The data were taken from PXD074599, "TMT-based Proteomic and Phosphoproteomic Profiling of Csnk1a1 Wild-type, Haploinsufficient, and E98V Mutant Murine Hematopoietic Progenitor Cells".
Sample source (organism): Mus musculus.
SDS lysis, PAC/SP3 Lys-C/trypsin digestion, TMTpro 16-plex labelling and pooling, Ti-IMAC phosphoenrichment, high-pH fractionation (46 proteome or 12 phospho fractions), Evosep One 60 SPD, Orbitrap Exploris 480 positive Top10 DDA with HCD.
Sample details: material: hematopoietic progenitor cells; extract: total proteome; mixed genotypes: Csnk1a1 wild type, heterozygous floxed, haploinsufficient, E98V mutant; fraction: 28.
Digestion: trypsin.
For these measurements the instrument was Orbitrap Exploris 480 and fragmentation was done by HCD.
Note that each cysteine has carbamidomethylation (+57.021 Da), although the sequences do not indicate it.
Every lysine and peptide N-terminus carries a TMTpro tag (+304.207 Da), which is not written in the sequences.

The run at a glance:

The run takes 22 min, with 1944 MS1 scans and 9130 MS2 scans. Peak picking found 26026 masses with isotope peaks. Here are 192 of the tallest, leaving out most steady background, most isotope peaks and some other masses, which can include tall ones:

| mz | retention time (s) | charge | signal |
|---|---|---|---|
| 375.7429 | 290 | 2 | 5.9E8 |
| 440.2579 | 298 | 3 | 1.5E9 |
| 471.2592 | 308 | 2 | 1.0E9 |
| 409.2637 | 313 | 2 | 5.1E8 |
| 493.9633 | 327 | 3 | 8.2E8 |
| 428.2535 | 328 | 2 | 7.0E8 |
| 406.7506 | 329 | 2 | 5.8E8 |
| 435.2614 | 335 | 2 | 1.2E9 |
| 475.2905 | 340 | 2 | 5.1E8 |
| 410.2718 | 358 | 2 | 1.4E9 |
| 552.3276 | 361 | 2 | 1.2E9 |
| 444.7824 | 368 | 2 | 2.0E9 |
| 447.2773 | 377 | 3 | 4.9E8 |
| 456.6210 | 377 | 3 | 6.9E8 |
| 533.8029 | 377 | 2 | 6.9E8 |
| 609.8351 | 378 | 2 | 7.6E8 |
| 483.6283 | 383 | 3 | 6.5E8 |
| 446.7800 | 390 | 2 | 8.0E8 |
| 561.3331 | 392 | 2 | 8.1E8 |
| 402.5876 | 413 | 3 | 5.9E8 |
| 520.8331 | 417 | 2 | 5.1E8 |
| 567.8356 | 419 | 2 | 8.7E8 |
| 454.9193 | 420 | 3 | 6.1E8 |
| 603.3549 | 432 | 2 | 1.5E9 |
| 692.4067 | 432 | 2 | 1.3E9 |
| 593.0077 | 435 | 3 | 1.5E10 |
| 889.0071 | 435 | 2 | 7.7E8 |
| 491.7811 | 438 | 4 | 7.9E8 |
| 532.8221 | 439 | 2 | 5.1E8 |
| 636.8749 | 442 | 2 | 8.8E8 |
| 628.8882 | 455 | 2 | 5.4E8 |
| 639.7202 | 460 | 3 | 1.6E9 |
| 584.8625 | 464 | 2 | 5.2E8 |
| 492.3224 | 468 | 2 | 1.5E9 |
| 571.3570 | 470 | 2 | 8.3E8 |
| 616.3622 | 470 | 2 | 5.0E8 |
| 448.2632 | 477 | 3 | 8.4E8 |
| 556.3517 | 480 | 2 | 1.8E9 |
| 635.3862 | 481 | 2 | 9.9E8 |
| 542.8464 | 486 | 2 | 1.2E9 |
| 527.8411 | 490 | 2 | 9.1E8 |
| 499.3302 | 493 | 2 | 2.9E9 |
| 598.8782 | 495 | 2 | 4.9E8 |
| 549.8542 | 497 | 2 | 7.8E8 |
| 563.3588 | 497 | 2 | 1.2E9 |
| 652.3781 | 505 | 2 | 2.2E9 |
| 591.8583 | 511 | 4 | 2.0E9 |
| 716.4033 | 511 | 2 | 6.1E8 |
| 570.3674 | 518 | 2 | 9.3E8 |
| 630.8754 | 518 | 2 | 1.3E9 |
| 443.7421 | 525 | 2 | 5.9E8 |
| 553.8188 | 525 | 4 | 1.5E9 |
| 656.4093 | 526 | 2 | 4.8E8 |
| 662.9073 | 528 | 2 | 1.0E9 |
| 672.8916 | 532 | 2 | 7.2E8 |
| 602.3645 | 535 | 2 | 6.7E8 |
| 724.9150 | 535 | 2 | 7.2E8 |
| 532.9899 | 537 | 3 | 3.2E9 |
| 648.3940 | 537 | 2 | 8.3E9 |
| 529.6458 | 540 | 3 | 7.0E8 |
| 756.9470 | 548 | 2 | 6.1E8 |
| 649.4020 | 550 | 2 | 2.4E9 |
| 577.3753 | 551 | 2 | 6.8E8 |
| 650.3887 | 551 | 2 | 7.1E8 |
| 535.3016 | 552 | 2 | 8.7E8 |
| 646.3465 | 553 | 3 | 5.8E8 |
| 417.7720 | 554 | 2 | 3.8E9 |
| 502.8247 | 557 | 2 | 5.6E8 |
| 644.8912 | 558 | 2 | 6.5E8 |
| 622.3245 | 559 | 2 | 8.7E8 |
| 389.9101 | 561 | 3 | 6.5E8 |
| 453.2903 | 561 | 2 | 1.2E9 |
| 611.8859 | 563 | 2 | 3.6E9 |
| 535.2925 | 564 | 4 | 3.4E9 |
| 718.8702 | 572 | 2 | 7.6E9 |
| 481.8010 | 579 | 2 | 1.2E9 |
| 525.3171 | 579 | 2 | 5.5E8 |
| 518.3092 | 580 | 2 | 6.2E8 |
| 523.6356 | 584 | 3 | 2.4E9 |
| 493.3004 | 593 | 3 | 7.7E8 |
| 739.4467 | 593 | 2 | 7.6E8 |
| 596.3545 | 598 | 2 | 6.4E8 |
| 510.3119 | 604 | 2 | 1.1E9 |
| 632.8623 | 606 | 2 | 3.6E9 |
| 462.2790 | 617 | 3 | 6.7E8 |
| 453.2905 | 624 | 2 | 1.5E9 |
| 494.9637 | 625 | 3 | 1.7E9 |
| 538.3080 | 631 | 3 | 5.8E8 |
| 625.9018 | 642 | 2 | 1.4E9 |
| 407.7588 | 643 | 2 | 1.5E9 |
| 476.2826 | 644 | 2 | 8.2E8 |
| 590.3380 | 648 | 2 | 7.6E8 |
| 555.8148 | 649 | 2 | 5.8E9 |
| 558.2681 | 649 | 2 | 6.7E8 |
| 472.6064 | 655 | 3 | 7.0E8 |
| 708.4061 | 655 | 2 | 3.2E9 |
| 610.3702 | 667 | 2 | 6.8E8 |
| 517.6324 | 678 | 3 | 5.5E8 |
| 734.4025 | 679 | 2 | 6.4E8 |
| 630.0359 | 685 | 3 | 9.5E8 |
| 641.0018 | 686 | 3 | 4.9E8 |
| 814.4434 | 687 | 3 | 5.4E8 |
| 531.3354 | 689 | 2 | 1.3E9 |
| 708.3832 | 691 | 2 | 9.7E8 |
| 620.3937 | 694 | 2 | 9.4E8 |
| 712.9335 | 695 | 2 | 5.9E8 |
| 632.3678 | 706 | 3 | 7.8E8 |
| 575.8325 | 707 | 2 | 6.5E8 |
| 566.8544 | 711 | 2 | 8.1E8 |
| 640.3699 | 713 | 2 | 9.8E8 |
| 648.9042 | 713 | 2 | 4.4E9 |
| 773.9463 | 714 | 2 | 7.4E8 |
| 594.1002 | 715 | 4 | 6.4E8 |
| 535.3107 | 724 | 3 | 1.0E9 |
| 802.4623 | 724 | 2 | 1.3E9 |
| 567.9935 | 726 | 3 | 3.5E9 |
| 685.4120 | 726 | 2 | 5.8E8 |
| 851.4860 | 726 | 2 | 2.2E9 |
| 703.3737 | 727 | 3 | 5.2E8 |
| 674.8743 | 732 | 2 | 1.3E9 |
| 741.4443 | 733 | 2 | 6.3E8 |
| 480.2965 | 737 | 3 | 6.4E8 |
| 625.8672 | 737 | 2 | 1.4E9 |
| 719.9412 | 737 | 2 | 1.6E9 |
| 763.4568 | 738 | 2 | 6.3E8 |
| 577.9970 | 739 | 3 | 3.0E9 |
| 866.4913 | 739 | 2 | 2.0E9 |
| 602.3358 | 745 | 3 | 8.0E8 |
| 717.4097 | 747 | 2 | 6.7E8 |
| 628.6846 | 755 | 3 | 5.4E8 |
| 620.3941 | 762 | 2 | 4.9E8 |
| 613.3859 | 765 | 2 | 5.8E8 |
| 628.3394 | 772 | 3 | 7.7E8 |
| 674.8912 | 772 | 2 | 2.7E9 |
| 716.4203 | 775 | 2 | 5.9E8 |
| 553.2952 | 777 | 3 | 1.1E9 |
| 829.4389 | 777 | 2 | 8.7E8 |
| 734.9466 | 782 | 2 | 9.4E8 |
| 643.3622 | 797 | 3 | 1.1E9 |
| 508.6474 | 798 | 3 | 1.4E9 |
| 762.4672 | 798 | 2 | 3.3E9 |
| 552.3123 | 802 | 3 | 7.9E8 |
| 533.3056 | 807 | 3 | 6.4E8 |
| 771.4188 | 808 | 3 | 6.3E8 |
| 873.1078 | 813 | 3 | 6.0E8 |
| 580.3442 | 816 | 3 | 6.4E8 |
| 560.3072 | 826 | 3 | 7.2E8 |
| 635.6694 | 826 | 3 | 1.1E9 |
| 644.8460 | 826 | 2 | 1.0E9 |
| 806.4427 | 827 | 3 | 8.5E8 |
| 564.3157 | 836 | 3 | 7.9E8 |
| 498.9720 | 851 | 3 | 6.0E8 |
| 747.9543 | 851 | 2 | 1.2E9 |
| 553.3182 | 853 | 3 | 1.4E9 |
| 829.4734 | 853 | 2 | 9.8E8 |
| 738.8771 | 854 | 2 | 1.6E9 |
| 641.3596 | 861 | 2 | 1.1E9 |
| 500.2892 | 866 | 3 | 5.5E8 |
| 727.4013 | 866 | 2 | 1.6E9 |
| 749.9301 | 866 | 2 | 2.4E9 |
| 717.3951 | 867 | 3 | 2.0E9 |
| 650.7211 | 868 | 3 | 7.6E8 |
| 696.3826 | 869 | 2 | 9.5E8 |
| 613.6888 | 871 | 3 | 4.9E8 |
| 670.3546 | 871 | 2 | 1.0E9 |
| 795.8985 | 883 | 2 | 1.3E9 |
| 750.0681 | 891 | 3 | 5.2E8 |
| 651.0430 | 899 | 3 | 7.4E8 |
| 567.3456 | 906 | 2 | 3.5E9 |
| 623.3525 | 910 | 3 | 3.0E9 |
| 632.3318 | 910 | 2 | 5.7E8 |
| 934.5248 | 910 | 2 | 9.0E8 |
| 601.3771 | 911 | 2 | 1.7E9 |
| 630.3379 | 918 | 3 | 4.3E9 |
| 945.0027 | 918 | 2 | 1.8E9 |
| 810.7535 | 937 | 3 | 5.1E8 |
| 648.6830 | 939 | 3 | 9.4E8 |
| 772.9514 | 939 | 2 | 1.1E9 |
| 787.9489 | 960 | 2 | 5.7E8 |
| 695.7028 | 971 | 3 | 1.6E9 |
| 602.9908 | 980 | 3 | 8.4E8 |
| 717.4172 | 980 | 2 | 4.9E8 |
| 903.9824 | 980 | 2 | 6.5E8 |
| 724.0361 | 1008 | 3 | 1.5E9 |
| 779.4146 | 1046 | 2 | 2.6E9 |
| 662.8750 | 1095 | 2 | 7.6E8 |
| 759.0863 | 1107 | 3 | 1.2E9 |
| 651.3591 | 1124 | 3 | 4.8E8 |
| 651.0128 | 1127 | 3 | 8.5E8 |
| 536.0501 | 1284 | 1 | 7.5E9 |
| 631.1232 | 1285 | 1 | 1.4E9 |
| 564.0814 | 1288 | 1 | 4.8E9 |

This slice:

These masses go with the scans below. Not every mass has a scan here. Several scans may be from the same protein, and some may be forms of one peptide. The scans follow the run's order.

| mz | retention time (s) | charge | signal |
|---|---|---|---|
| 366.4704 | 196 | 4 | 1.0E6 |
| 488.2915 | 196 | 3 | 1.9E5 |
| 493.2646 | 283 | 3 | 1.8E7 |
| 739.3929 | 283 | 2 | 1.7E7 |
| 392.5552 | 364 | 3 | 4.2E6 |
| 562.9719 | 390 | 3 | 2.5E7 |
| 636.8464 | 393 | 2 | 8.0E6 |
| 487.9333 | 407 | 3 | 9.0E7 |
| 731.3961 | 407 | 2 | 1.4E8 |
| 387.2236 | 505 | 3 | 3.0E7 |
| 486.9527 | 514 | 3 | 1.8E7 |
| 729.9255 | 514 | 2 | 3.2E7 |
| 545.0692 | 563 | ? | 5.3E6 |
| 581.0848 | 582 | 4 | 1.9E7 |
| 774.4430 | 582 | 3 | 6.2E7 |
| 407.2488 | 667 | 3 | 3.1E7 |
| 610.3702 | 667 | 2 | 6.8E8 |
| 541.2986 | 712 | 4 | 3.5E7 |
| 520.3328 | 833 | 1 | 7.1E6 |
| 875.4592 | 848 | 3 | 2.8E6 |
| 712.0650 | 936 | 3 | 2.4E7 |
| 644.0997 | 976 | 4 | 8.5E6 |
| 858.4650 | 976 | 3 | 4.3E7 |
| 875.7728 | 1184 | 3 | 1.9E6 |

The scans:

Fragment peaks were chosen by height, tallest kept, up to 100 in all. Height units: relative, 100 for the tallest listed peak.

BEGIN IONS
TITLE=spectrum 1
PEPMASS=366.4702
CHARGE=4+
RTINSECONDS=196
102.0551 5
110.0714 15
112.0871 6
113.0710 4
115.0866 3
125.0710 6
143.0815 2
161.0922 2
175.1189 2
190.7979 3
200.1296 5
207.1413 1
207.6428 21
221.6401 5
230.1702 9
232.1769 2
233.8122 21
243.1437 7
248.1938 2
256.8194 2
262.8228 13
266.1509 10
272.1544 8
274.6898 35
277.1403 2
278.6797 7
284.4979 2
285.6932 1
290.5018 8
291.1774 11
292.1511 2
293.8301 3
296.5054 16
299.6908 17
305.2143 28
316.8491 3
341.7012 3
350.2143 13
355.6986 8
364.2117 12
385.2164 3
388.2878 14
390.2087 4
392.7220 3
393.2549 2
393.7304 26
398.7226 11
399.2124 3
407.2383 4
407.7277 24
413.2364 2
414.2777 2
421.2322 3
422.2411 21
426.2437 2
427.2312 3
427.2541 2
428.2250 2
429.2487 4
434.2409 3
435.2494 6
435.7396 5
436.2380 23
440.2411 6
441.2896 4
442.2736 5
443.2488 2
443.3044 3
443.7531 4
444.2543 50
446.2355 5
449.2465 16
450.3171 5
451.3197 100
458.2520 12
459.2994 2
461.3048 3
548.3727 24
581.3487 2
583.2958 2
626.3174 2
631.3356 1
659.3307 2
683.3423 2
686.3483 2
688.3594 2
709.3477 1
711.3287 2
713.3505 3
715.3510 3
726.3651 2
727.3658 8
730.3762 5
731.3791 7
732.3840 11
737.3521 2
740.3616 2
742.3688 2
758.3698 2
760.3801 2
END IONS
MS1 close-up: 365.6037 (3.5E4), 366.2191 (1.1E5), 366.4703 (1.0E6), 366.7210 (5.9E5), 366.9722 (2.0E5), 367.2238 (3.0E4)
Likeliest peptide: HRESTPK [probable]
Source protein: Tubulin--tyrosine ligase-like protein 12 (Ttll12, Q3UDE2)
Assigned peaks:
451.3197,y1
548.3727,y2
274.6898,y2(2+)
442.2736,b1
221.6401,b1(2+)
299.6908,b2(2+)
200.1296,b2(3+)
364.2117,b3(2+)
243.1437,b3(3+)
407.7277,b4(2+)
272.1544,b4(3+)
458.2520,b5(2+)
581.3487,b2-NH3
291.1774,b2-NH3(2+)
355.6986,b3-NH3(2+)
398.7226,b4-H2O(2+)
399.2124,b4-NH3(2+)
449.2465,b5-H2O(2+)
414.2777,a1
102.0551,imm. E
110.0714,imm. H
112.0871,imm. R-NH3
305.2143,intact tag

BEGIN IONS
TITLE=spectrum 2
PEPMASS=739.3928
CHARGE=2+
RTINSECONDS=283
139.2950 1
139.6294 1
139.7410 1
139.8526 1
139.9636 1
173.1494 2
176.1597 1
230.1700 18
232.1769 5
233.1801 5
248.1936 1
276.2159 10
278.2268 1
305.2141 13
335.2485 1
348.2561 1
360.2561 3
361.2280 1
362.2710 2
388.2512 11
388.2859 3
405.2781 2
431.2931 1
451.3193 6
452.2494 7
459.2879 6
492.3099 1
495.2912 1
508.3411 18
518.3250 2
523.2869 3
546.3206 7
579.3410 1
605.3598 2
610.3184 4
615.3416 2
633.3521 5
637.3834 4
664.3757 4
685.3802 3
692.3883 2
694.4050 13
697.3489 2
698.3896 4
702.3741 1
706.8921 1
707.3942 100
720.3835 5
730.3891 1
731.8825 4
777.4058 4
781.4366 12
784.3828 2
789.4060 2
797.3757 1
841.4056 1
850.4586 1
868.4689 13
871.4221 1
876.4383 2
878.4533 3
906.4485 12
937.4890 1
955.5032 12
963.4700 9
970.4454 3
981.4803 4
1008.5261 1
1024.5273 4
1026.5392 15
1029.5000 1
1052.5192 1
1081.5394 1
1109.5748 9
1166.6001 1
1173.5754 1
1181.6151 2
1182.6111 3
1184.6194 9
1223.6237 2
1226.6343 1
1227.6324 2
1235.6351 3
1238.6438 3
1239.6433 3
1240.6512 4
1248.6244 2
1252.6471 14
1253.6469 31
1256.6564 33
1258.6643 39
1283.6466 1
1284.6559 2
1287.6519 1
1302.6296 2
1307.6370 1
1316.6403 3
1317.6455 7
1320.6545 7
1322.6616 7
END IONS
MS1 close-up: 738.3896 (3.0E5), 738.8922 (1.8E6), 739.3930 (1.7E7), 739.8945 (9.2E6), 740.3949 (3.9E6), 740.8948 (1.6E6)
Likeliest peptide: M(ox)ASSSGEGK [secure]
Source protein: NADPH--cytochrome P450 reductase (Por, P37040)
Assigned peaks:
451.3193,y1
508.3411,y2
637.3834,y3
694.4050,y4
781.4366,y5
868.4689,y6
955.5032,y7
1026.5392,y8
452.2494,b1
523.2869,b2
610.3184,b3
697.3489,b4
784.3828,b5
841.4056,b6
970.4454,b7
850.4586,y6-H2O
937.4890,y7-H2O
1008.5261,y8-H2O
459.2879,b2-CH4SO
546.3206,b3-CH4SO
633.3521,b4-CH4SO
720.3835,b5-CH4SO
777.4058,b6-CH4SO
906.4485,b7-CH4SO
963.4700,b8-CH4SO
495.2912,a2
707.3942,p-CH4SO(2+)
730.3891,p-H2O(2+)
305.2141,intact tag

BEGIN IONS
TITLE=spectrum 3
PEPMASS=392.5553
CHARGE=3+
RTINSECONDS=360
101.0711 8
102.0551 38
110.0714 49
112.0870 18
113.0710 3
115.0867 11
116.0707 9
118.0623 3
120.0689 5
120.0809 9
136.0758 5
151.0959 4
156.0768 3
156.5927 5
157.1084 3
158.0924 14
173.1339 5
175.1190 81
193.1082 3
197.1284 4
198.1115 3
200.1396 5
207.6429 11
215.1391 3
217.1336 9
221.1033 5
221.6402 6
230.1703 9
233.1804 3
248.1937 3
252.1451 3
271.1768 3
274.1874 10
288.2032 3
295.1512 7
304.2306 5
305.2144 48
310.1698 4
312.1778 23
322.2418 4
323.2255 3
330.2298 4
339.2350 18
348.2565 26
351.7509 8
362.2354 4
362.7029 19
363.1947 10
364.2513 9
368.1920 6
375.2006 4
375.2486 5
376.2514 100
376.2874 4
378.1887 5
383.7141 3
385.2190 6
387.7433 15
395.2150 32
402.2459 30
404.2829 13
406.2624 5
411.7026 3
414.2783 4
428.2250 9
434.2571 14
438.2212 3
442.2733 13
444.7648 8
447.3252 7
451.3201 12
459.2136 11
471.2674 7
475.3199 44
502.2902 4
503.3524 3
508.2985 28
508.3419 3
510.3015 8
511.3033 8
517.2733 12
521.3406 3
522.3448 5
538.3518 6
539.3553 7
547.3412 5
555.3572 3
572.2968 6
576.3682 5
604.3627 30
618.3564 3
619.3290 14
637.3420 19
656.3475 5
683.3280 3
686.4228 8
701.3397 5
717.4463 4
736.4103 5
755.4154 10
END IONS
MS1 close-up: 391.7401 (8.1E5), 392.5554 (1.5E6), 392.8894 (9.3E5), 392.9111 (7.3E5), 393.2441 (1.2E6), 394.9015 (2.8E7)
Likeliest peptide: AVELM(ox)HR [secure]
Source protein: tRNA (guanine(26)-N(2))-dimethyltransferase (Trmt1, Q3TX08)
Assigned peaks:
175.1190,y1
312.1778,y2
156.5927,y2(2+)
459.2136,y3
572.2968,y4
701.3397,y5
376.2514,b1
475.3199,b2
604.3627,b3
717.4463,b4
157.1084,y1-H2O
158.0924,y1-NH3
295.1512,y2-NH3
395.2150,y3-CH4SO
508.2985,y4-CH4SO
637.3420,y5-CH4SO
683.3280,y5-H2O
736.4103,y6-CH4SO
348.2565,a1
447.3252,a2
576.3682,a3
102.0551,imm. E
110.0714,imm. H
112.0870,imm. R-NH3
305.2144,intact tag

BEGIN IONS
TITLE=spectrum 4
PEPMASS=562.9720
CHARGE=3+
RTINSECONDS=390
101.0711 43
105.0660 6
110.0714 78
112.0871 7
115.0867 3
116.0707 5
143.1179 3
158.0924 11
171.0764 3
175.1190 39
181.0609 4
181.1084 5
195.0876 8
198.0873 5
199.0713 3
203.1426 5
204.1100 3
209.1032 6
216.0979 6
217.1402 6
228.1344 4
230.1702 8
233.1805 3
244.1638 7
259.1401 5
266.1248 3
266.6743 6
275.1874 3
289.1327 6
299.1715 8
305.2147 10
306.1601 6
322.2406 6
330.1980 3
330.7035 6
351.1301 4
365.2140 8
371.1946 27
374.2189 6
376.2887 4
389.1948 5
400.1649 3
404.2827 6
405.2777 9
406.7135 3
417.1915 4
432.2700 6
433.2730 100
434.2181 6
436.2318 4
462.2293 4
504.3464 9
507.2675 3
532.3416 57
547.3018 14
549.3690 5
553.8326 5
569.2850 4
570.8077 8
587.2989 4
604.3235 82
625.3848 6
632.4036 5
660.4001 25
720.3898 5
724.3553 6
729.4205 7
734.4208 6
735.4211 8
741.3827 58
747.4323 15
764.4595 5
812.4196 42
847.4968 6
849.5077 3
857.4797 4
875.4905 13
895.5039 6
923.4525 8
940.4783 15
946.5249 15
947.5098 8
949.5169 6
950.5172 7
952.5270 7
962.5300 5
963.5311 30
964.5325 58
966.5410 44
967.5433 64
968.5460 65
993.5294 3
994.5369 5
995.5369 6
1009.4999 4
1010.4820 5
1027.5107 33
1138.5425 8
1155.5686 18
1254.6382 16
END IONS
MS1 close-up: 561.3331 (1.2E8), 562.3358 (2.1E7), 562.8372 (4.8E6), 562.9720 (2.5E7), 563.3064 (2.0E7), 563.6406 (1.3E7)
Likeliest peptide: QVQSQAHGLQMR [secure]
Source protein: Structural maintenance of chromosomes protein 1A (Smc1a, Q9CU62)
Assigned peaks:
175.1190,y1
306.1601,y2
434.2181,y3
547.3018,y4
604.3235,y5
741.3827,y6
371.1946,y6(2+)
812.4196,y7
406.7135,y7(2+)
940.4783,y8
1027.5107,y9
1155.5686,y10
1254.6382,y11
433.2730,b1
532.3416,b2
660.4001,b3
747.4323,b4
875.4905,b5
946.5249,b6
570.8077,b8(2+)
158.0924,y1-NH3
289.1327,y2-NH3
417.1915,y3-NH3
587.2989,y5-NH3
724.3553,y6-NH3
923.4525,y8-NH3
462.2293,y8-NH3(2+)
1009.4999,y9-H2O
1010.4820,y9-NH3
1138.5425,y10-NH3
569.2850,y10-H2O(2+)
729.4205,b4-H2O
857.4797,b5-H2O
405.2777,a1
504.3464,a2
632.4036,a3
847.4968,a5
181.1084,AH-CO internal
195.0876,HG internal
198.0873,QS-H2O internal
209.1032,AH internal
216.0979,QS internal
228.1344,VQ internal
266.1248,AHG internal
299.1715,GLQ internal
436.2318,HGLQ internal
101.0711,imm. Q
110.0714,imm. H
112.0871,imm. R-NH3
305.2147,intact tag

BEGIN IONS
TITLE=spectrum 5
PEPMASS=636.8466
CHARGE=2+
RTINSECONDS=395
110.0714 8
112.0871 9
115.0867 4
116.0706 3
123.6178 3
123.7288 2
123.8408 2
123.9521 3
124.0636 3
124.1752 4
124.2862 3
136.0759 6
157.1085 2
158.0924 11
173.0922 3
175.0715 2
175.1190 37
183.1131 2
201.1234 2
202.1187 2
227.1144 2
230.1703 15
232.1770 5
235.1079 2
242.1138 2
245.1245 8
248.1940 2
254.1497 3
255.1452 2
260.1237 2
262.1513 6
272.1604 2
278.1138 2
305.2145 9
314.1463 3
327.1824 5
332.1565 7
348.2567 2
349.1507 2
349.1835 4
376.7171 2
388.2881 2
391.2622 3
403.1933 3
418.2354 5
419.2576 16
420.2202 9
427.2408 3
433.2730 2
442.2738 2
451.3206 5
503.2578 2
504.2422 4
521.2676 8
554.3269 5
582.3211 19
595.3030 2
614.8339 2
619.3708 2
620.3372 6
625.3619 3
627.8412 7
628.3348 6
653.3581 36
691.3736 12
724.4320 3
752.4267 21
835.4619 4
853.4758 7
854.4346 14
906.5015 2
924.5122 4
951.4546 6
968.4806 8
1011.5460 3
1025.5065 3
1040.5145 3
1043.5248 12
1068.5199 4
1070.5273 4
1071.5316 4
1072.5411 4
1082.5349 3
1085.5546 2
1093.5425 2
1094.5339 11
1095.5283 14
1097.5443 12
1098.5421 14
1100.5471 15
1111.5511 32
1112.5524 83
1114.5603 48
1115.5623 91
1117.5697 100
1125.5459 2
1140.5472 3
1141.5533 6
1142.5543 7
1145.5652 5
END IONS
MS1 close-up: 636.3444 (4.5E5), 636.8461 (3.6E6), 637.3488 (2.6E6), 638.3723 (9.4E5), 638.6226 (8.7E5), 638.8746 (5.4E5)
Likeliest peptide: NYAVTASSR [secure]
Source protein: U3 small nucleolar RNA-associated protein 15 homolog (Utp15, Q8C7V3)
Assigned peaks:
175.1190,y1
262.1513,y2
349.1835,y3
420.2202,y4
521.2676,y5
620.3372,y6
691.3736,y7
854.4346,y8
419.2576,b1
582.3211,b2
653.3581,b3
752.4267,b4
853.4758,b5
924.5122,b6
1011.5460,b7
157.1085,y1-H2O
158.0924,y1-NH3
245.1245,y2-NH3
332.1565,y3-NH3
403.1933,y4-NH3
503.2578,y5-H2O
504.2422,y5-NH3
835.4619,b5-H2O
906.5015,b6-H2O
391.2622,a1
554.3269,a2
625.3619,a3
724.4320,a4
627.8412,p-H2O(2+)
628.3348,p-NH3(2+)
242.1138,TAS-H2O internal
254.1497,AVT-H2O internal
260.1237,TAS internal
272.1604,AVT internal
112.0871,imm. R-NH3
136.0759,imm. Y
305.2145,intact tag

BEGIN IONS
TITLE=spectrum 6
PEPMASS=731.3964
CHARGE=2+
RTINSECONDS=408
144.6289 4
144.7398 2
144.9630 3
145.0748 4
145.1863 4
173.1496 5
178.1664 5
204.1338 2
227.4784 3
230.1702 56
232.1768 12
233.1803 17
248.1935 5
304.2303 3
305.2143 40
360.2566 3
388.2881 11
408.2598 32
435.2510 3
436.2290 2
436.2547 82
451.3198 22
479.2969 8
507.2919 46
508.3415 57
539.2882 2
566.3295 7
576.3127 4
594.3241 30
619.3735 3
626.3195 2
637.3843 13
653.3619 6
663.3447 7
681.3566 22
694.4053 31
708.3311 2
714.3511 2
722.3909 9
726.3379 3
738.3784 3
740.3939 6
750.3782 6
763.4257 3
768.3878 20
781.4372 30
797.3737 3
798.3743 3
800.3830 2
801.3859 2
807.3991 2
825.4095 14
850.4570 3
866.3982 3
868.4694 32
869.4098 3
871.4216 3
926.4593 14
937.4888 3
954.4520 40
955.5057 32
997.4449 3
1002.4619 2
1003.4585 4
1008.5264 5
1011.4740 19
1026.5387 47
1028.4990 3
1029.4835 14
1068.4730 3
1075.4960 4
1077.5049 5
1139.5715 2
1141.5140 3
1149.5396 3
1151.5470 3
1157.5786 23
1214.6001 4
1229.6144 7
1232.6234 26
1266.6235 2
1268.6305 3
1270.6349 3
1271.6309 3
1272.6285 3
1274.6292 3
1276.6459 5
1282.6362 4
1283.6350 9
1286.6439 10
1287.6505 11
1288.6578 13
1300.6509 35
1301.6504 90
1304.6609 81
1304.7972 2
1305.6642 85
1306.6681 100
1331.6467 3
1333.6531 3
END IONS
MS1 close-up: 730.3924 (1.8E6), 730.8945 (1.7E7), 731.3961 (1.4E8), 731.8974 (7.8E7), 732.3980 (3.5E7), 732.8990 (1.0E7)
Relative to scan 2, the neutral mass is about 15.99 Da lighter. The peaks in common include scan 2's y1, y2, y3, y4, y5, y6, y7 and y8. Moved by the same mass: that scan's b1 to 436.2547, b2 to 507.2919, b3 to 594.3241, b4 to 681.3566, b5 to 768.3878.
Likeliest peptide: MASSSGEGK [secure]
Source protein: NADPH--cytochrome P450 reductase (Por, P37040)
Assigned peaks:
451.3198,y1
508.3415,y2
637.3843,y3
694.4053,y4
781.4372,y5
868.4694,y6
955.5057,y7
1026.5387,y8
436.2547,b1
507.2919,b2
594.3241,b3
681.3566,b4
768.3878,b5
825.4095,b6
954.4520,b7
1011.4740,b8
619.3735,y3-H2O
763.4257,y5-H2O
850.4570,y6-H2O
937.4888,y7-H2O
1008.5264,y8-H2O
576.3127,b3-H2O
663.3447,b4-H2O
750.3782,b5-H2O
807.3991,b6-H2O
408.2598,a1
479.2969,a2
566.3295,a3
653.3619,a4
740.3939,a5
926.4593,a7
722.3909,p-H2O(2+)
305.2143,intact tag

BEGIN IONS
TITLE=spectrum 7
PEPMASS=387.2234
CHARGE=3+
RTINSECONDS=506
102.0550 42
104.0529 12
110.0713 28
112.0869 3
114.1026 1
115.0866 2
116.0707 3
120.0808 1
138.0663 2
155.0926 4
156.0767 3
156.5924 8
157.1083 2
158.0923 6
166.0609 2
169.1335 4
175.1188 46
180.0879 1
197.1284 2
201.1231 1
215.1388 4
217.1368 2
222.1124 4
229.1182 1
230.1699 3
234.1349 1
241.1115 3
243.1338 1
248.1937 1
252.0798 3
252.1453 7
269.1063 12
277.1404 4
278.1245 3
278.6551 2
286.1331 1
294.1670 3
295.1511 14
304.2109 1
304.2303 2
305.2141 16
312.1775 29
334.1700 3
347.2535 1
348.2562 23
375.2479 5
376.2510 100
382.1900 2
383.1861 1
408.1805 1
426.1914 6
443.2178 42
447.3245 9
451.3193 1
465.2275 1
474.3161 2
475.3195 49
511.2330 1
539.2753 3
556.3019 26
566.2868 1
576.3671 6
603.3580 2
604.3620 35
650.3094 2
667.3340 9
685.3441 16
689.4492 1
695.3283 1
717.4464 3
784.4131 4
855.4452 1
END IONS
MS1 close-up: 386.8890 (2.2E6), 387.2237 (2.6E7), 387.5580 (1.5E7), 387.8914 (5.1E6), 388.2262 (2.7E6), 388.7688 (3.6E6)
Compared with scan 3, the neutral mass is about 16.00 Da lighter. Shared peaks include scan 3's b1, b2, b3, b4, y1, y2 and y2(2+). Moved by the same mass: scan 3's y3 to 443.2178, y4 to 556.3019, y5 to 685.3441.
Likeliest peptide: AVELMHR [secure]
Source protein: tRNA (guanine(26)-N(2))-dimethyltransferase (Trmt1, Q3TX08)
Assigned peaks:
175.1188,y1
312.1775,y2
156.5924,y2(2+)
443.2178,y3
222.1124,y3(2+)
556.3019,y4
278.6551,y4(2+)
685.3441,y5
229.1182,y5(3+)
784.4131,y6
376.2510,b1
475.3195,b2
604.3620,b3
717.4464,b4
157.1083,y1-H2O
158.0923,y1-NH3
294.1670,y2-H2O
295.1511,y2-NH3
426.1914,y3-NH3
539.2753,y4-NH3
667.3340,y5-H2O
334.1700,y5-H2O(2+)
348.2562,a1
447.3245,a2
576.3671,a3
689.4492,a4
215.1388,EL-CO internal
241.1115,MH-CO internal
243.1338,EL internal
269.1063,MH internal
382.1900,LMH internal
511.2330,ELMH internal
102.0550,imm. E
104.0529,imm. M
110.0713,imm. H
112.0869,imm. R-NH3
305.2141,intact tag

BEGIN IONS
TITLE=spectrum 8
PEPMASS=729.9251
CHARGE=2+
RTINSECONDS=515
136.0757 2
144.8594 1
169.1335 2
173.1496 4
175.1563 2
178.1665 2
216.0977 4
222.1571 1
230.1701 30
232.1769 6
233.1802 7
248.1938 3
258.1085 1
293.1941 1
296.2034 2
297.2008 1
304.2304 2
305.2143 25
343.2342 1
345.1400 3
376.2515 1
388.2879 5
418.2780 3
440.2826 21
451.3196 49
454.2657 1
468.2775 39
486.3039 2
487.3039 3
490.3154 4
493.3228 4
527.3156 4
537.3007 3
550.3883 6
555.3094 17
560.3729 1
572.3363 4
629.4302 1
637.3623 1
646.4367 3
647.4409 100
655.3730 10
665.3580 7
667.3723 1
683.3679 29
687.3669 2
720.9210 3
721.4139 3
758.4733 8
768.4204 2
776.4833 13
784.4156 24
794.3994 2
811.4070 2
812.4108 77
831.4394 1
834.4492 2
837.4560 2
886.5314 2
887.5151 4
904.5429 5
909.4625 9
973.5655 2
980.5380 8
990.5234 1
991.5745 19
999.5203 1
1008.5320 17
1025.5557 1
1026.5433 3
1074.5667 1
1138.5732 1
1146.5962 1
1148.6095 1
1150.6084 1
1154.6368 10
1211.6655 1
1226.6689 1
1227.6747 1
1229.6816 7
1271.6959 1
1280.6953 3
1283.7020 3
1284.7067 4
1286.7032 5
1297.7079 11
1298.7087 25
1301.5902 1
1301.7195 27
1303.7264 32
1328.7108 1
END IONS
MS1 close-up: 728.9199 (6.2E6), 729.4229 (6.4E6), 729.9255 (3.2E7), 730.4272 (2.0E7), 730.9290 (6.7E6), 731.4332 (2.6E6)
Likeliest peptide: YSQEPVK [secure]
Source protein: U3 small nucleolar RNA-associated protein 15 homolog (Utp15, Q8C7V3)
Assigned peaks:
451.3196,y1
550.3883,y2
647.4409,y3
776.4833,y4
904.5429,y5
991.5745,y6
468.2775,b1
555.3094,b2
683.3679,b3
812.4108,b4
909.4625,b5
1008.5320,b6
629.4302,y3-H2O
758.4733,y4-H2O
886.5314,y5-H2O
887.5151,y5-NH3
973.5655,y6-H2O
537.3007,b2-H2O
665.3580,b3-H2O
794.3994,b4-H2O
990.5234,b6-H2O
440.2826,a1
527.3156,a2
655.3730,a3
784.4156,a4
980.5380,a6
720.9210,p-H2O(2+)
721.4139,p-NH3(2+)
216.0977,SQ internal
258.1085,QE internal
345.1400,SQE internal
136.0757,imm. Y
305.2143,intact tag

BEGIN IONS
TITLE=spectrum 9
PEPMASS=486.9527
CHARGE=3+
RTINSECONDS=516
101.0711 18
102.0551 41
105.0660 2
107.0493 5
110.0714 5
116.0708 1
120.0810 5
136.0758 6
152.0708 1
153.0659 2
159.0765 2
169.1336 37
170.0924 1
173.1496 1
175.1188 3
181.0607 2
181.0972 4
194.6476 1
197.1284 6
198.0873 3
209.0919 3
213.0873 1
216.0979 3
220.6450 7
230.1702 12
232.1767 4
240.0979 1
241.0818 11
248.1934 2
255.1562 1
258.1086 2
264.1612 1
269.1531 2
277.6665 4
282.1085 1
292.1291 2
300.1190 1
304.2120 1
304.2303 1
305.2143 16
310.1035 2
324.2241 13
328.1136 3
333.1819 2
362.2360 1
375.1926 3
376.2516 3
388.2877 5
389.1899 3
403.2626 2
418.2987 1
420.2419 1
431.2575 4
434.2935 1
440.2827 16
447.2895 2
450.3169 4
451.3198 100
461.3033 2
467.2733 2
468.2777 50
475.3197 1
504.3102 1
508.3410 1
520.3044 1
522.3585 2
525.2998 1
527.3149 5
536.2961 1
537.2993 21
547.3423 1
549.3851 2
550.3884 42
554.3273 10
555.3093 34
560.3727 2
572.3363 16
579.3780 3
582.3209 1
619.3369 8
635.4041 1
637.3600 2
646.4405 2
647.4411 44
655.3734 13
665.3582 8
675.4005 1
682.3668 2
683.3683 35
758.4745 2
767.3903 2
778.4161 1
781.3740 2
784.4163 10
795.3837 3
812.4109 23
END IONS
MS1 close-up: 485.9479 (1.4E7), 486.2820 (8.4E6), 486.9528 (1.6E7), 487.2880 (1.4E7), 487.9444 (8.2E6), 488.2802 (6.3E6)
The same neutral mass as scan 8, at another charge and at about the same time. Recurring here: scan 8's b1, b2, b3, b4, y1, y2 and y3.
Likeliest peptide: YSQEPVK [secure]
Source protein: U3 small nucleolar RNA-associated protein 15 homolog (Utp15, Q8C7V3)
Assigned peaks:
451.3198,y1
550.3884,y2
647.4411,y3
324.2241,y3(2+)
468.2777,b1
555.3093,b2
683.3683,b3
812.4109,b4
434.2935,y1-NH3
758.4745,y4-H2O
537.2993,b2-H2O
665.3582,b3-H2O
795.3837,b4-NH3
440.2827,a1
527.3149,a2
655.3734,a3
784.4163,a4
169.1336,PV-CO internal
197.1284,PV internal
198.0873,SQ-H2O internal
216.0979,SQ internal
240.0979,QE-H2O internal
258.1086,QE internal
101.0711,imm. Q
102.0551,imm. E
136.0758,imm. Y
305.2143,intact tag

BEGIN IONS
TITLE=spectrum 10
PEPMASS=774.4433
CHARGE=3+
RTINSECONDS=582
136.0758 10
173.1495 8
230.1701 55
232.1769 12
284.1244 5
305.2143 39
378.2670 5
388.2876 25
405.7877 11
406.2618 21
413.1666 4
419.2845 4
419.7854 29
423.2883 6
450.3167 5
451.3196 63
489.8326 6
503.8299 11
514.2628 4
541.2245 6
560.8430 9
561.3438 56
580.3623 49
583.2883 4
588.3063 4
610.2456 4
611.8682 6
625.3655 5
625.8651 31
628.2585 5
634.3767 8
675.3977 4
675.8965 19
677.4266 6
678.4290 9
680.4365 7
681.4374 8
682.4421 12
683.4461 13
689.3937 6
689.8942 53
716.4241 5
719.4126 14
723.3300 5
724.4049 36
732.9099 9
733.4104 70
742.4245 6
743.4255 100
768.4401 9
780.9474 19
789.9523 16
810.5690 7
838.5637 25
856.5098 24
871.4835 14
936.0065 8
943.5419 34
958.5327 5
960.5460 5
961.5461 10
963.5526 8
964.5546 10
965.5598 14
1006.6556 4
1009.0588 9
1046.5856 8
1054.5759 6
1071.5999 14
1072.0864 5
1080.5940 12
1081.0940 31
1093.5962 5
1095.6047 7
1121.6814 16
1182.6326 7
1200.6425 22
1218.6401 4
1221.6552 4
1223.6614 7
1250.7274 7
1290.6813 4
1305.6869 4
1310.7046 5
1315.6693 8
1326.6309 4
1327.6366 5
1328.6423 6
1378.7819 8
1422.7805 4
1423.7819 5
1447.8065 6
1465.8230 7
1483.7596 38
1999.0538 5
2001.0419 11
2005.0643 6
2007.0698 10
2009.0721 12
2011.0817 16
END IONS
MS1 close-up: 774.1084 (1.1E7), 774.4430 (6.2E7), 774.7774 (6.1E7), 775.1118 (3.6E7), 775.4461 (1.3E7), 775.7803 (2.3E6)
Likeliest peptide: TKPADEQSIYEK [secure]
Source protein: SWI/SNF-related matrix-associated actin-dependent regulator of chromatin subfamily A containing DEAD/H box 1 (Smarcad1, Q04692)
Assigned peaks:
451.3196,y1
580.3623,y2
743.4255,y3
856.5098,y4
943.5419,y5
1071.5999,y6
1200.6425,y7
1315.6693,y8
1483.7596,y10
958.5327,y11(2+)
406.2618,b1
838.5637,b2
419.7854,b2(2+)
1006.6556,b4
503.8299,b4(2+)
1121.6814,b5
561.3438,b5(2+)
1250.7274,b6
625.8651,b6(2+)
1378.7819,b7
689.8942,b7(2+)
1465.8230,b8
733.4104,b8(2+)
789.9523,b9(2+)
871.4835,b10(2+)
936.0065,b11(2+)
1054.5759,y6-NH3
1182.6326,y7-H2O
1447.8065,b8-H2O
724.4049,b8-H2O(2+)
780.9474,b9-H2O(2+)
378.2670,a1
810.5690,a2
768.4401,p-H2O(3+)
284.1244,PAD internal
413.1666,PADE internal
541.2245,PADEQ internal
628.2585,PADEQS internal
716.4241,KPAD internal
136.0758,imm. Y
305.2143,intact tag

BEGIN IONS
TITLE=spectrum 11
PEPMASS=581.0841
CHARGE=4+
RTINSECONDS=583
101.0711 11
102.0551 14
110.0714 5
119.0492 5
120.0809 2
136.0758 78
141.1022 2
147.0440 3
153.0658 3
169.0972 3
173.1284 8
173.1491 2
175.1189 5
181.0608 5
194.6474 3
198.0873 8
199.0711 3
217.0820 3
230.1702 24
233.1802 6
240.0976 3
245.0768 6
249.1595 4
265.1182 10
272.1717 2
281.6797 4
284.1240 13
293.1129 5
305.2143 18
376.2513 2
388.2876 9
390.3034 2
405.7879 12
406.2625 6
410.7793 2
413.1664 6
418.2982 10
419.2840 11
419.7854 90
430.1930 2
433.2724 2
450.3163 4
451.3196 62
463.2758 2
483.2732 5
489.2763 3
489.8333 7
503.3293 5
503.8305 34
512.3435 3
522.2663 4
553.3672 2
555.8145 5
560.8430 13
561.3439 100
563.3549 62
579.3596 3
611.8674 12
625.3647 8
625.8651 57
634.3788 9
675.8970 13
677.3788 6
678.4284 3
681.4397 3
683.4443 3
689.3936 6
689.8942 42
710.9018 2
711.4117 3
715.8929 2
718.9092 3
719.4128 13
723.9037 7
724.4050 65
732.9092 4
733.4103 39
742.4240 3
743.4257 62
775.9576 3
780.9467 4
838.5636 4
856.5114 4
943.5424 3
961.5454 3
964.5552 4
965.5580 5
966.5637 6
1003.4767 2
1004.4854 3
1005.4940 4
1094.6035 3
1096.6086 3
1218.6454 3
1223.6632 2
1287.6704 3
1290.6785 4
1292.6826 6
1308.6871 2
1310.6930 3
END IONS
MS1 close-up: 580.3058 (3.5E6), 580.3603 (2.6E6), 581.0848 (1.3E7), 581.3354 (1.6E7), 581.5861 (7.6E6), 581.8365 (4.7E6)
Same neutral mass as scan 10, at another charge and at about the same time. The peaks in common include scan 10's b5(2+), b6(2+), b7(2+), b8(2+), y1, y3, y4 and y5.
Likeliest peptide: TKPADEQSIYEK [secure]
Source protein: SWI/SNF-related matrix-associated actin-dependent regulator of chromatin subfamily A containing DEAD/H box 1 (Smarcad1, Q04692)
Assigned peaks:
451.3196,y1
743.4257,y3
856.5114,y4
943.5424,y5
406.2625,b1
838.5636,b2
419.7854,b2(2+)
503.8305,b4(2+)
561.3439,b5(2+)
625.8651,b6(2+)
689.8942,b7(2+)
733.4103,b8(2+)
281.6797,y2-H2O(2+)
410.7793,b2-H2O(2+)
724.4050,b8-H2O(2+)
780.9467,b9-H2O(2+)
141.1022,PA-CO internal
169.0972,PA internal
217.0820,DE-CO internal
245.0768,DE internal
265.1182,YE-CO internal
284.1240,PAD internal
293.1129,YE internal
413.1664,PADE internal
101.0711,imm. Q
102.0551,imm. E
136.0758,imm. Y
305.2143,intact tag

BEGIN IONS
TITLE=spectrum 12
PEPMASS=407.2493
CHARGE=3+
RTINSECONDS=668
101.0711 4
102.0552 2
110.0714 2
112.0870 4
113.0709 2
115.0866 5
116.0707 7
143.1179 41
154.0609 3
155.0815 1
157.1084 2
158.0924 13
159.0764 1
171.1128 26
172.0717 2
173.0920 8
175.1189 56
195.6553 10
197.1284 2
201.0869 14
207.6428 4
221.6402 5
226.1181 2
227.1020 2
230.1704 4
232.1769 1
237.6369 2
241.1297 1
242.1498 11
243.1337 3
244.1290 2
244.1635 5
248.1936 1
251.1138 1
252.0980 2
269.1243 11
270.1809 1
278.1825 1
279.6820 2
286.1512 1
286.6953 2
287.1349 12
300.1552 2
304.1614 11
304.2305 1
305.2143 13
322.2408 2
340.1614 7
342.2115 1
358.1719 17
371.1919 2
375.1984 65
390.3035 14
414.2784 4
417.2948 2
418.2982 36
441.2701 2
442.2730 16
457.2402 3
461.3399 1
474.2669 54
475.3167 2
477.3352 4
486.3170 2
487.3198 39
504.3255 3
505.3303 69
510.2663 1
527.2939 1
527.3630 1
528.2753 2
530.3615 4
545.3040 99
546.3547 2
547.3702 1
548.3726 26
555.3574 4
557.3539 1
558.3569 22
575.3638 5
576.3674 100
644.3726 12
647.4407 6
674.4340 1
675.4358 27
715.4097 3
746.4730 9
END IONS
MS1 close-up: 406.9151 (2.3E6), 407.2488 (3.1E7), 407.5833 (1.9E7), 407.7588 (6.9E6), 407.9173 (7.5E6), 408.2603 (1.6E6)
Likeliest peptide: ISAVAVAER [secure]
Source protein: ATP-dependent RNA helicase A (Dhx9, O70133)
Assigned peaks:
175.1189,y1
304.1614,y2
375.1984,y3
474.2669,y4
237.6369,y4(2+)
545.3040,y5
644.3726,y6
715.4097,y7
418.2982,b1
505.3303,b2
576.3674,b3
675.4358,b4
746.4730,b5
157.1084,y1-H2O
158.0924,y1-NH3
286.1512,y2-H2O
287.1349,y2-NH3
358.1719,y3-NH3
457.2402,y4-NH3
527.2939,y5-H2O
528.2753,y5-NH3
487.3198,b2-H2O
558.3569,b3-H2O
390.3035,a1
477.3352,a2
548.3726,a3
647.4407,a4
143.1179,AV-CO internal
159.0764,SA internal
171.1128,AV internal
173.0920,AE-CO internal
201.0869,AE internal
242.1498,AVA internal
270.1809,VAV internal
300.1552,VAE internal
371.1919,AVAE internal
102.0552,imm. E
112.0870,imm. R-NH3
305.2143,intact tag

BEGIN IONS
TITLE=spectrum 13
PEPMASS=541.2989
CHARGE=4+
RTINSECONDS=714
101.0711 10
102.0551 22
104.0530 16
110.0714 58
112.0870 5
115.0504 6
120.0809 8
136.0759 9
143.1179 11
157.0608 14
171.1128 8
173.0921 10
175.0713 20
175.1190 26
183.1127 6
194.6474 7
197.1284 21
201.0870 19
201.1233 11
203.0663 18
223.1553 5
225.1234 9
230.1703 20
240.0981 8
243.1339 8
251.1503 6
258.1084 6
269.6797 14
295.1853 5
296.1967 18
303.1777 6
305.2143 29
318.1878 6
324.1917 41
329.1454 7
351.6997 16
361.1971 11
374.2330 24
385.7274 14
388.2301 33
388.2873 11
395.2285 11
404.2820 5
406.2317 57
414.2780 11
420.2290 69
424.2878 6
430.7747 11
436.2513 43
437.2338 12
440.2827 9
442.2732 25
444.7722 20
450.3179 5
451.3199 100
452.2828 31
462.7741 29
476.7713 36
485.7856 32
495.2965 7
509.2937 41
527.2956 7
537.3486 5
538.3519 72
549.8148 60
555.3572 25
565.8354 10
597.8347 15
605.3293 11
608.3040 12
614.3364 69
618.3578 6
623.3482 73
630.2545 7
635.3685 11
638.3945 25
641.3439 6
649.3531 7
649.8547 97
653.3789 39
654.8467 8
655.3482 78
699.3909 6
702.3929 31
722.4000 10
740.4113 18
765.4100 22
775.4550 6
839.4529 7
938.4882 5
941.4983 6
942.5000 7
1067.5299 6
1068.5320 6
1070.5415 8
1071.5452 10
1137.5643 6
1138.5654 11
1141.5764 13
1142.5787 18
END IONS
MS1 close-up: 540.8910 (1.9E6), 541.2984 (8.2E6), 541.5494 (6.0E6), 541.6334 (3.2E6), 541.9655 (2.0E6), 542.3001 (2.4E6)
Likeliest peptide: HLM(ox)HLELDISDSK [secure]
Source protein: NADPH--cytochrome P450 reductase (Por, P37040)
Assigned peaks:
451.3199,y1
538.3519,y2
269.6797,y2(2+)
653.3789,y3
740.4113,y4
442.2732,b1
555.3572,b2
702.3929,b3
351.6997,b3(2+)
839.4529,b4
420.2290,b4(2+)
476.7713,b5(2+)
361.1971,b6(3+)
597.8347,b7(2+)
655.3482,b8(2+)
437.2338,b8(3+)
635.3685,y3-H2O
722.4000,y4-H2O
537.3486,b2-H2O
638.3945,b3-CH4SO
775.4550,b4-CH4SO
414.2780,a1
102.0551,imm. E
104.0530,imm. M
110.0714,imm. H
305.2143,intact tag

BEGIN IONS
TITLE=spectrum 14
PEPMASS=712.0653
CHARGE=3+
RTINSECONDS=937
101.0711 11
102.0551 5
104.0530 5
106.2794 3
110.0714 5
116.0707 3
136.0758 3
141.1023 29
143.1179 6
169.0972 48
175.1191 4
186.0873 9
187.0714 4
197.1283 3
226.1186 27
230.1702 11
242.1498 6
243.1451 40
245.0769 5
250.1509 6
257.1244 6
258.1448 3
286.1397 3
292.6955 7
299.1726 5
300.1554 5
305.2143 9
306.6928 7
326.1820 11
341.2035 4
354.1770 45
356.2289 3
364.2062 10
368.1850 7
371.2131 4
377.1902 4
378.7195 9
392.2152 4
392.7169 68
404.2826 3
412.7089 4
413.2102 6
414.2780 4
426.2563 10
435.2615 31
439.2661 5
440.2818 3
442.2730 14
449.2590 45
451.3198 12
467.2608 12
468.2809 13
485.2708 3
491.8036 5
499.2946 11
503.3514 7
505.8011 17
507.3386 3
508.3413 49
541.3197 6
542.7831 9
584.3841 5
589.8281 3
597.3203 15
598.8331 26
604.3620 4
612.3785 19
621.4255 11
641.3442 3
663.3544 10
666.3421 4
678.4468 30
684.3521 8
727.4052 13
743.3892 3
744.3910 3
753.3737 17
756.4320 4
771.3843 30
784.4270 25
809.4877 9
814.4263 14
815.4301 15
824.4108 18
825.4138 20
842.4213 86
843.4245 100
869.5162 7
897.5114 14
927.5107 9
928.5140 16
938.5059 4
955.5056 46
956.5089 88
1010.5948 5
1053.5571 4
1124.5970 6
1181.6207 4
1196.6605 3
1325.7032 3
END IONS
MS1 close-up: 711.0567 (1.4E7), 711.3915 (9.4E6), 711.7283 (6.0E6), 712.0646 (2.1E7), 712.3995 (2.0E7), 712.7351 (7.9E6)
Likeliest peptide: HGLN(deam)GILADEMGLGK [secure]
Source protein: SWI/SNF-related matrix-associated actin-dependent regulator of chromatin subfamily A containing DEAD/H box 1 (Smarcad1, Q04692)
Assigned peaks:
451.3198,y1
508.3413,y2
621.4255,y3
678.4468,y4
809.4877,y5
1053.5571,y7
1124.5970,y8
442.2730,b1
499.2946,b2
250.1509,b2(2+)
612.3785,b3
306.6928,b3(2+)
727.4052,b4
364.2062,b4(2+)
784.4270,b5
392.7169,b5(2+)
897.5114,b6
449.2590,b6(2+)
1010.5948,b7
505.8011,b7(2+)
541.3197,b8(2+)
1196.6605,b9
598.8331,b9(2+)
1325.7032,b10
663.3544,b10(2+)
589.8281,b9-H2O(2+)
414.2780,a1
584.3841,a3
756.4320,a5
869.5162,a6
286.1397,GLN(deam) internal
300.1554,LAD internal
102.0551,imm. E
104.0530,imm. M
110.0714,imm. H
305.2143,intact tag

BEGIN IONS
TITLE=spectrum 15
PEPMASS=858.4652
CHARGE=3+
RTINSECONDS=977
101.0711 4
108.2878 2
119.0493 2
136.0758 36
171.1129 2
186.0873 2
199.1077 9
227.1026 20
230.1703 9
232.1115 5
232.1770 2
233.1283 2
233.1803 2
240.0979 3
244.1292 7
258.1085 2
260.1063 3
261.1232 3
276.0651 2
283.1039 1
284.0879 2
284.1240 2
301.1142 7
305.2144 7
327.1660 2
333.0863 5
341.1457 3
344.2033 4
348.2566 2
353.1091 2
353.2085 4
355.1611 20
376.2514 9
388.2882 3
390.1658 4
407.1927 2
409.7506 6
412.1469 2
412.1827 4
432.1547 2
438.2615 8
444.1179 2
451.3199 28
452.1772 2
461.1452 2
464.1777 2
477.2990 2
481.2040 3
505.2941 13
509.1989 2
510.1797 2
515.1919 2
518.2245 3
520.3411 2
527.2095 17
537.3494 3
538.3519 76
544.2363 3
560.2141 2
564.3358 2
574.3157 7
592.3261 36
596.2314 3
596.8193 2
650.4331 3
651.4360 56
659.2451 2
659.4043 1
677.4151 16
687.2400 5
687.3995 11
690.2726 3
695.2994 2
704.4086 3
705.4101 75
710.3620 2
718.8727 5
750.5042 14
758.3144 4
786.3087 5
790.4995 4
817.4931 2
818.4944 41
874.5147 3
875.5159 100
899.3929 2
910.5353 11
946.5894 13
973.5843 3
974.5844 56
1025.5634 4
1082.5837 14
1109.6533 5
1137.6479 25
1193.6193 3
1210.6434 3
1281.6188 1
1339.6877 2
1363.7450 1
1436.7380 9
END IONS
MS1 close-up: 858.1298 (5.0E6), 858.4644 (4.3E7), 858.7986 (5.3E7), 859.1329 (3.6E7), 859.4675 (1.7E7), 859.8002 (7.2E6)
Likeliest peptide: AESLIGVYPEQGDCVISK [secure]
Source protein: Structural maintenance of chromosomes protein 1A (Smc1a, Q9CU62)
Assigned peaks:
451.3199,y1
538.3519,y2
651.4360,y3
750.5042,y4
910.5353,y5
1025.5634,y6
1082.5837,y7
1210.6434,y8
1339.6877,y9
1436.7380,y10
718.8727,y10(2+)
376.2514,b1
505.2941,b2
592.3261,b3
705.4101,b4
818.4944,b5
875.5159,b6
974.5844,b7
1137.6479,b8
1363.7450,b10
520.3411,y2-H2O
1193.6193,y8-NH3
596.8193,y8-H2O(2+)
710.3620,y10-NH3(2+)
574.3157,b3-H2O
687.3995,b4-H2O
348.2566,a1
477.2990,a2
564.3358,a3
677.4151,a4
790.4995,a5
946.5894,a7
1109.6533,a8
171.1129,IG internal
186.0873,QG internal
199.1077,PE-CO internal
227.1026,PE internal
232.1115,CV-CO internal
233.1283,YP-CO internal
240.0979,EQ-H2O internal
258.1085,EQ internal
260.1063,CV internal
261.1232,YP internal
276.0651,DC internal
301.1142,QGD internal
333.0863,GDC internal
355.1611,PEQ internal
390.1658,YPE internal
412.1827,PEQG internal
432.1547,GDCV internal
461.1452,QGDC internal
518.2245,YPEQ internal
527.2095,PEQGD internal
687.2400,PEQGDC internal
101.0711,imm. Q
136.0758,imm. Y
305.2144,intact tag

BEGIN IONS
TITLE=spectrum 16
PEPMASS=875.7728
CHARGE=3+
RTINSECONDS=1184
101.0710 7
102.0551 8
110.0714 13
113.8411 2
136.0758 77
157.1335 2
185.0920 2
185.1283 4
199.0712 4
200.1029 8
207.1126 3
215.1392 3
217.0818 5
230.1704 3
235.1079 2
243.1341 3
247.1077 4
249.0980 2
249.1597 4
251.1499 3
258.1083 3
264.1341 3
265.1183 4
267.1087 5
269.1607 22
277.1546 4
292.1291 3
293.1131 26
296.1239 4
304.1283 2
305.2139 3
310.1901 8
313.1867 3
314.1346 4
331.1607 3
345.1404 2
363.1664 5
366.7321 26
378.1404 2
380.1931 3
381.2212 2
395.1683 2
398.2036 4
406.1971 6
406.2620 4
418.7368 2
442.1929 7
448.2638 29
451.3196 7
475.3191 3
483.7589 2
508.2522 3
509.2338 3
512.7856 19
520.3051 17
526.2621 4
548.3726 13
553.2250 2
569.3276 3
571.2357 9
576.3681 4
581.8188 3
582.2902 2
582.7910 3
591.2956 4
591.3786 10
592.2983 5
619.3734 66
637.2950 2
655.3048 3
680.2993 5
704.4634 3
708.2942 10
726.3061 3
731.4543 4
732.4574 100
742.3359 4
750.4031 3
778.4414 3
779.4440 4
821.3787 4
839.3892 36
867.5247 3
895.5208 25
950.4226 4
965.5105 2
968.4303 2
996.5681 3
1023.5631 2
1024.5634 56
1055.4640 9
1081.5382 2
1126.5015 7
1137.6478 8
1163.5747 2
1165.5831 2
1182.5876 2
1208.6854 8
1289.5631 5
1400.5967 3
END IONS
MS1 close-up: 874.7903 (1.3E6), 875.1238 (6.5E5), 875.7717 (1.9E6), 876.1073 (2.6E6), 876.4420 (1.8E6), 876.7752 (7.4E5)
Likeliest peptide: TNVLYELAQYASEPSEQEHL [secure]
Source protein: NADPH--cytochrome P450 reductase (Por, P37040)
Assigned peaks:
269.1607,y2
398.2036,y3
526.2621,y4
655.3048,y5
742.3359,y6
839.3892,y7
968.4303,y8
1055.4640,y9
1126.5015,y10
1289.5631,y11
406.2620,b1
520.3051,b2
619.3734,b3
732.4574,b4
895.5208,b5
1024.5634,b6
1137.6478,b7
1208.6854,b8
251.1499,y2-H2O
380.1931,y3-H2O
508.2522,y4-H2O
509.2338,y4-NH3
637.2950,y5-H2O
821.3787,y7-H2O
950.4226,y8-H2O
1400.5967,y12-NH3
591.3786,a3
704.4634,a4
867.5247,a5
996.5681,a6
157.1335,LA-CO internal
185.0920,PS internal
185.1283,LA internal
199.0712,SE-H2O internal
200.1029,AQ internal
207.1126,YA-CO internal
215.1392,EL-CO internal
217.0818,SE internal
235.1079,YA internal
243.1341,EL internal
249.0980,EH-H2O internal
249.1597,LY-CO internal
258.1083,EQ internal
264.1341,QY-CO internal
265.1183,YE-CO internal
267.1087,EH internal
277.1546,LY internal
292.1291,QY internal
293.1131,YE internal
296.1239,SEP-H2O internal
313.1867,LAQ internal
314.1346,SEP internal
345.1404,SEQ internal
363.1664,AQY internal
395.1683,QEH internal
406.1971,LYE internal
442.1929,PSEQ internal
571.2357,PSEQE internal
708.2942,PSEQEH internal
101.0710,imm. Q
102.0551,imm. E
110.0714,imm. H
136.0758,imm. Y
305.2139,intact tag

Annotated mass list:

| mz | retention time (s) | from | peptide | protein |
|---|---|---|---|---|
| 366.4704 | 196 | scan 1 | HRESTPK | Ttll12 |
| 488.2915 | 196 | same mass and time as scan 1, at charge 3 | HRESTPK | Ttll12 |
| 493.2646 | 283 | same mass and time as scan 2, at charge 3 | M(ox)ASSSGEGK | Por |
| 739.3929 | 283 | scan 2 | M(ox)ASSSGEGK | Por |
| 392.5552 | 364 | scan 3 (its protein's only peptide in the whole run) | AVELM(ox)HR | Trmt1 (rests on one peptide) |
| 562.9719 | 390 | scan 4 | QVQSQAHGLQMR | Smc1a |
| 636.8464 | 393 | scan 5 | NYAVTASSR | Utp15 |
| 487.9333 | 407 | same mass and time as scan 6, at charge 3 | MASSSGEGK | Por |
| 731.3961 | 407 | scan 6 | MASSSGEGK | Por |
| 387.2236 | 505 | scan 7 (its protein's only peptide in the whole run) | AVELMHR | Trmt1 (rests on one peptide) |
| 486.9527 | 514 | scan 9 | YSQEPVK | Utp15 |
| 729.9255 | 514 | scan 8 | YSQEPVK | Utp15 |
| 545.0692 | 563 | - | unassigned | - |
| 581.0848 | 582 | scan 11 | TKPADEQSIYEK | Smarcad1 |
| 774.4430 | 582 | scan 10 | TKPADEQSIYEK | Smarcad1 |
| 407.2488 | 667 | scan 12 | ISAVAVAER | Dhx9 |
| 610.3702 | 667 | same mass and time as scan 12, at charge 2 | ISAVAVAER | Dhx9 |
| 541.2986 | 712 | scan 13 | HLM(ox)HLELDISDSK | Por |
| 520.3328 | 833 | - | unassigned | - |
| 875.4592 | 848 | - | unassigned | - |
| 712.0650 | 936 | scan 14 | HGLN(deam)GILADEMGLGK | Smarcad1 |
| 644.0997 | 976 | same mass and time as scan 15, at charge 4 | AESLIGVYPEQGDCVISK | Smc1a |
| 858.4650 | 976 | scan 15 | AESLIGVYPEQGDCVISK | Smc1a |
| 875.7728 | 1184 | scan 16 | TNVLYELAQYASEPSEQEHL | Por |

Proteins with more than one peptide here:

- Scans 2, 6, 13 and 16: 3 peptides of NADPH--cytochrome P450 reductase (Por, P37040). These scans cover residues 299-311, 383-402 and 405-413 of its 678 residues.
- Scans 4 and 15: 2 peptides of Structural maintenance of chromosomes protein 1A (Smc1a, Q9CU62). These scans cover residues 700-711 and 1197-1214 of its 1233 residues.
- Scans 5, 8 and 9: 2 peptides of U3 small nucleolar RNA-associated protein 15 homolog (Utp15, Q8C7V3). These scans cover residues 53-61 and 68-74 of its 528 residues.
- Scans 10, 11 and 14: 2 peptides of SWI/SNF-related matrix-associated actin-dependent regulator of chromatin subfamily A containing DEAD/H box 1 (Smarcad1, Q04692). These scans cover residues 509-523 and 689-700 of its 1021 residues.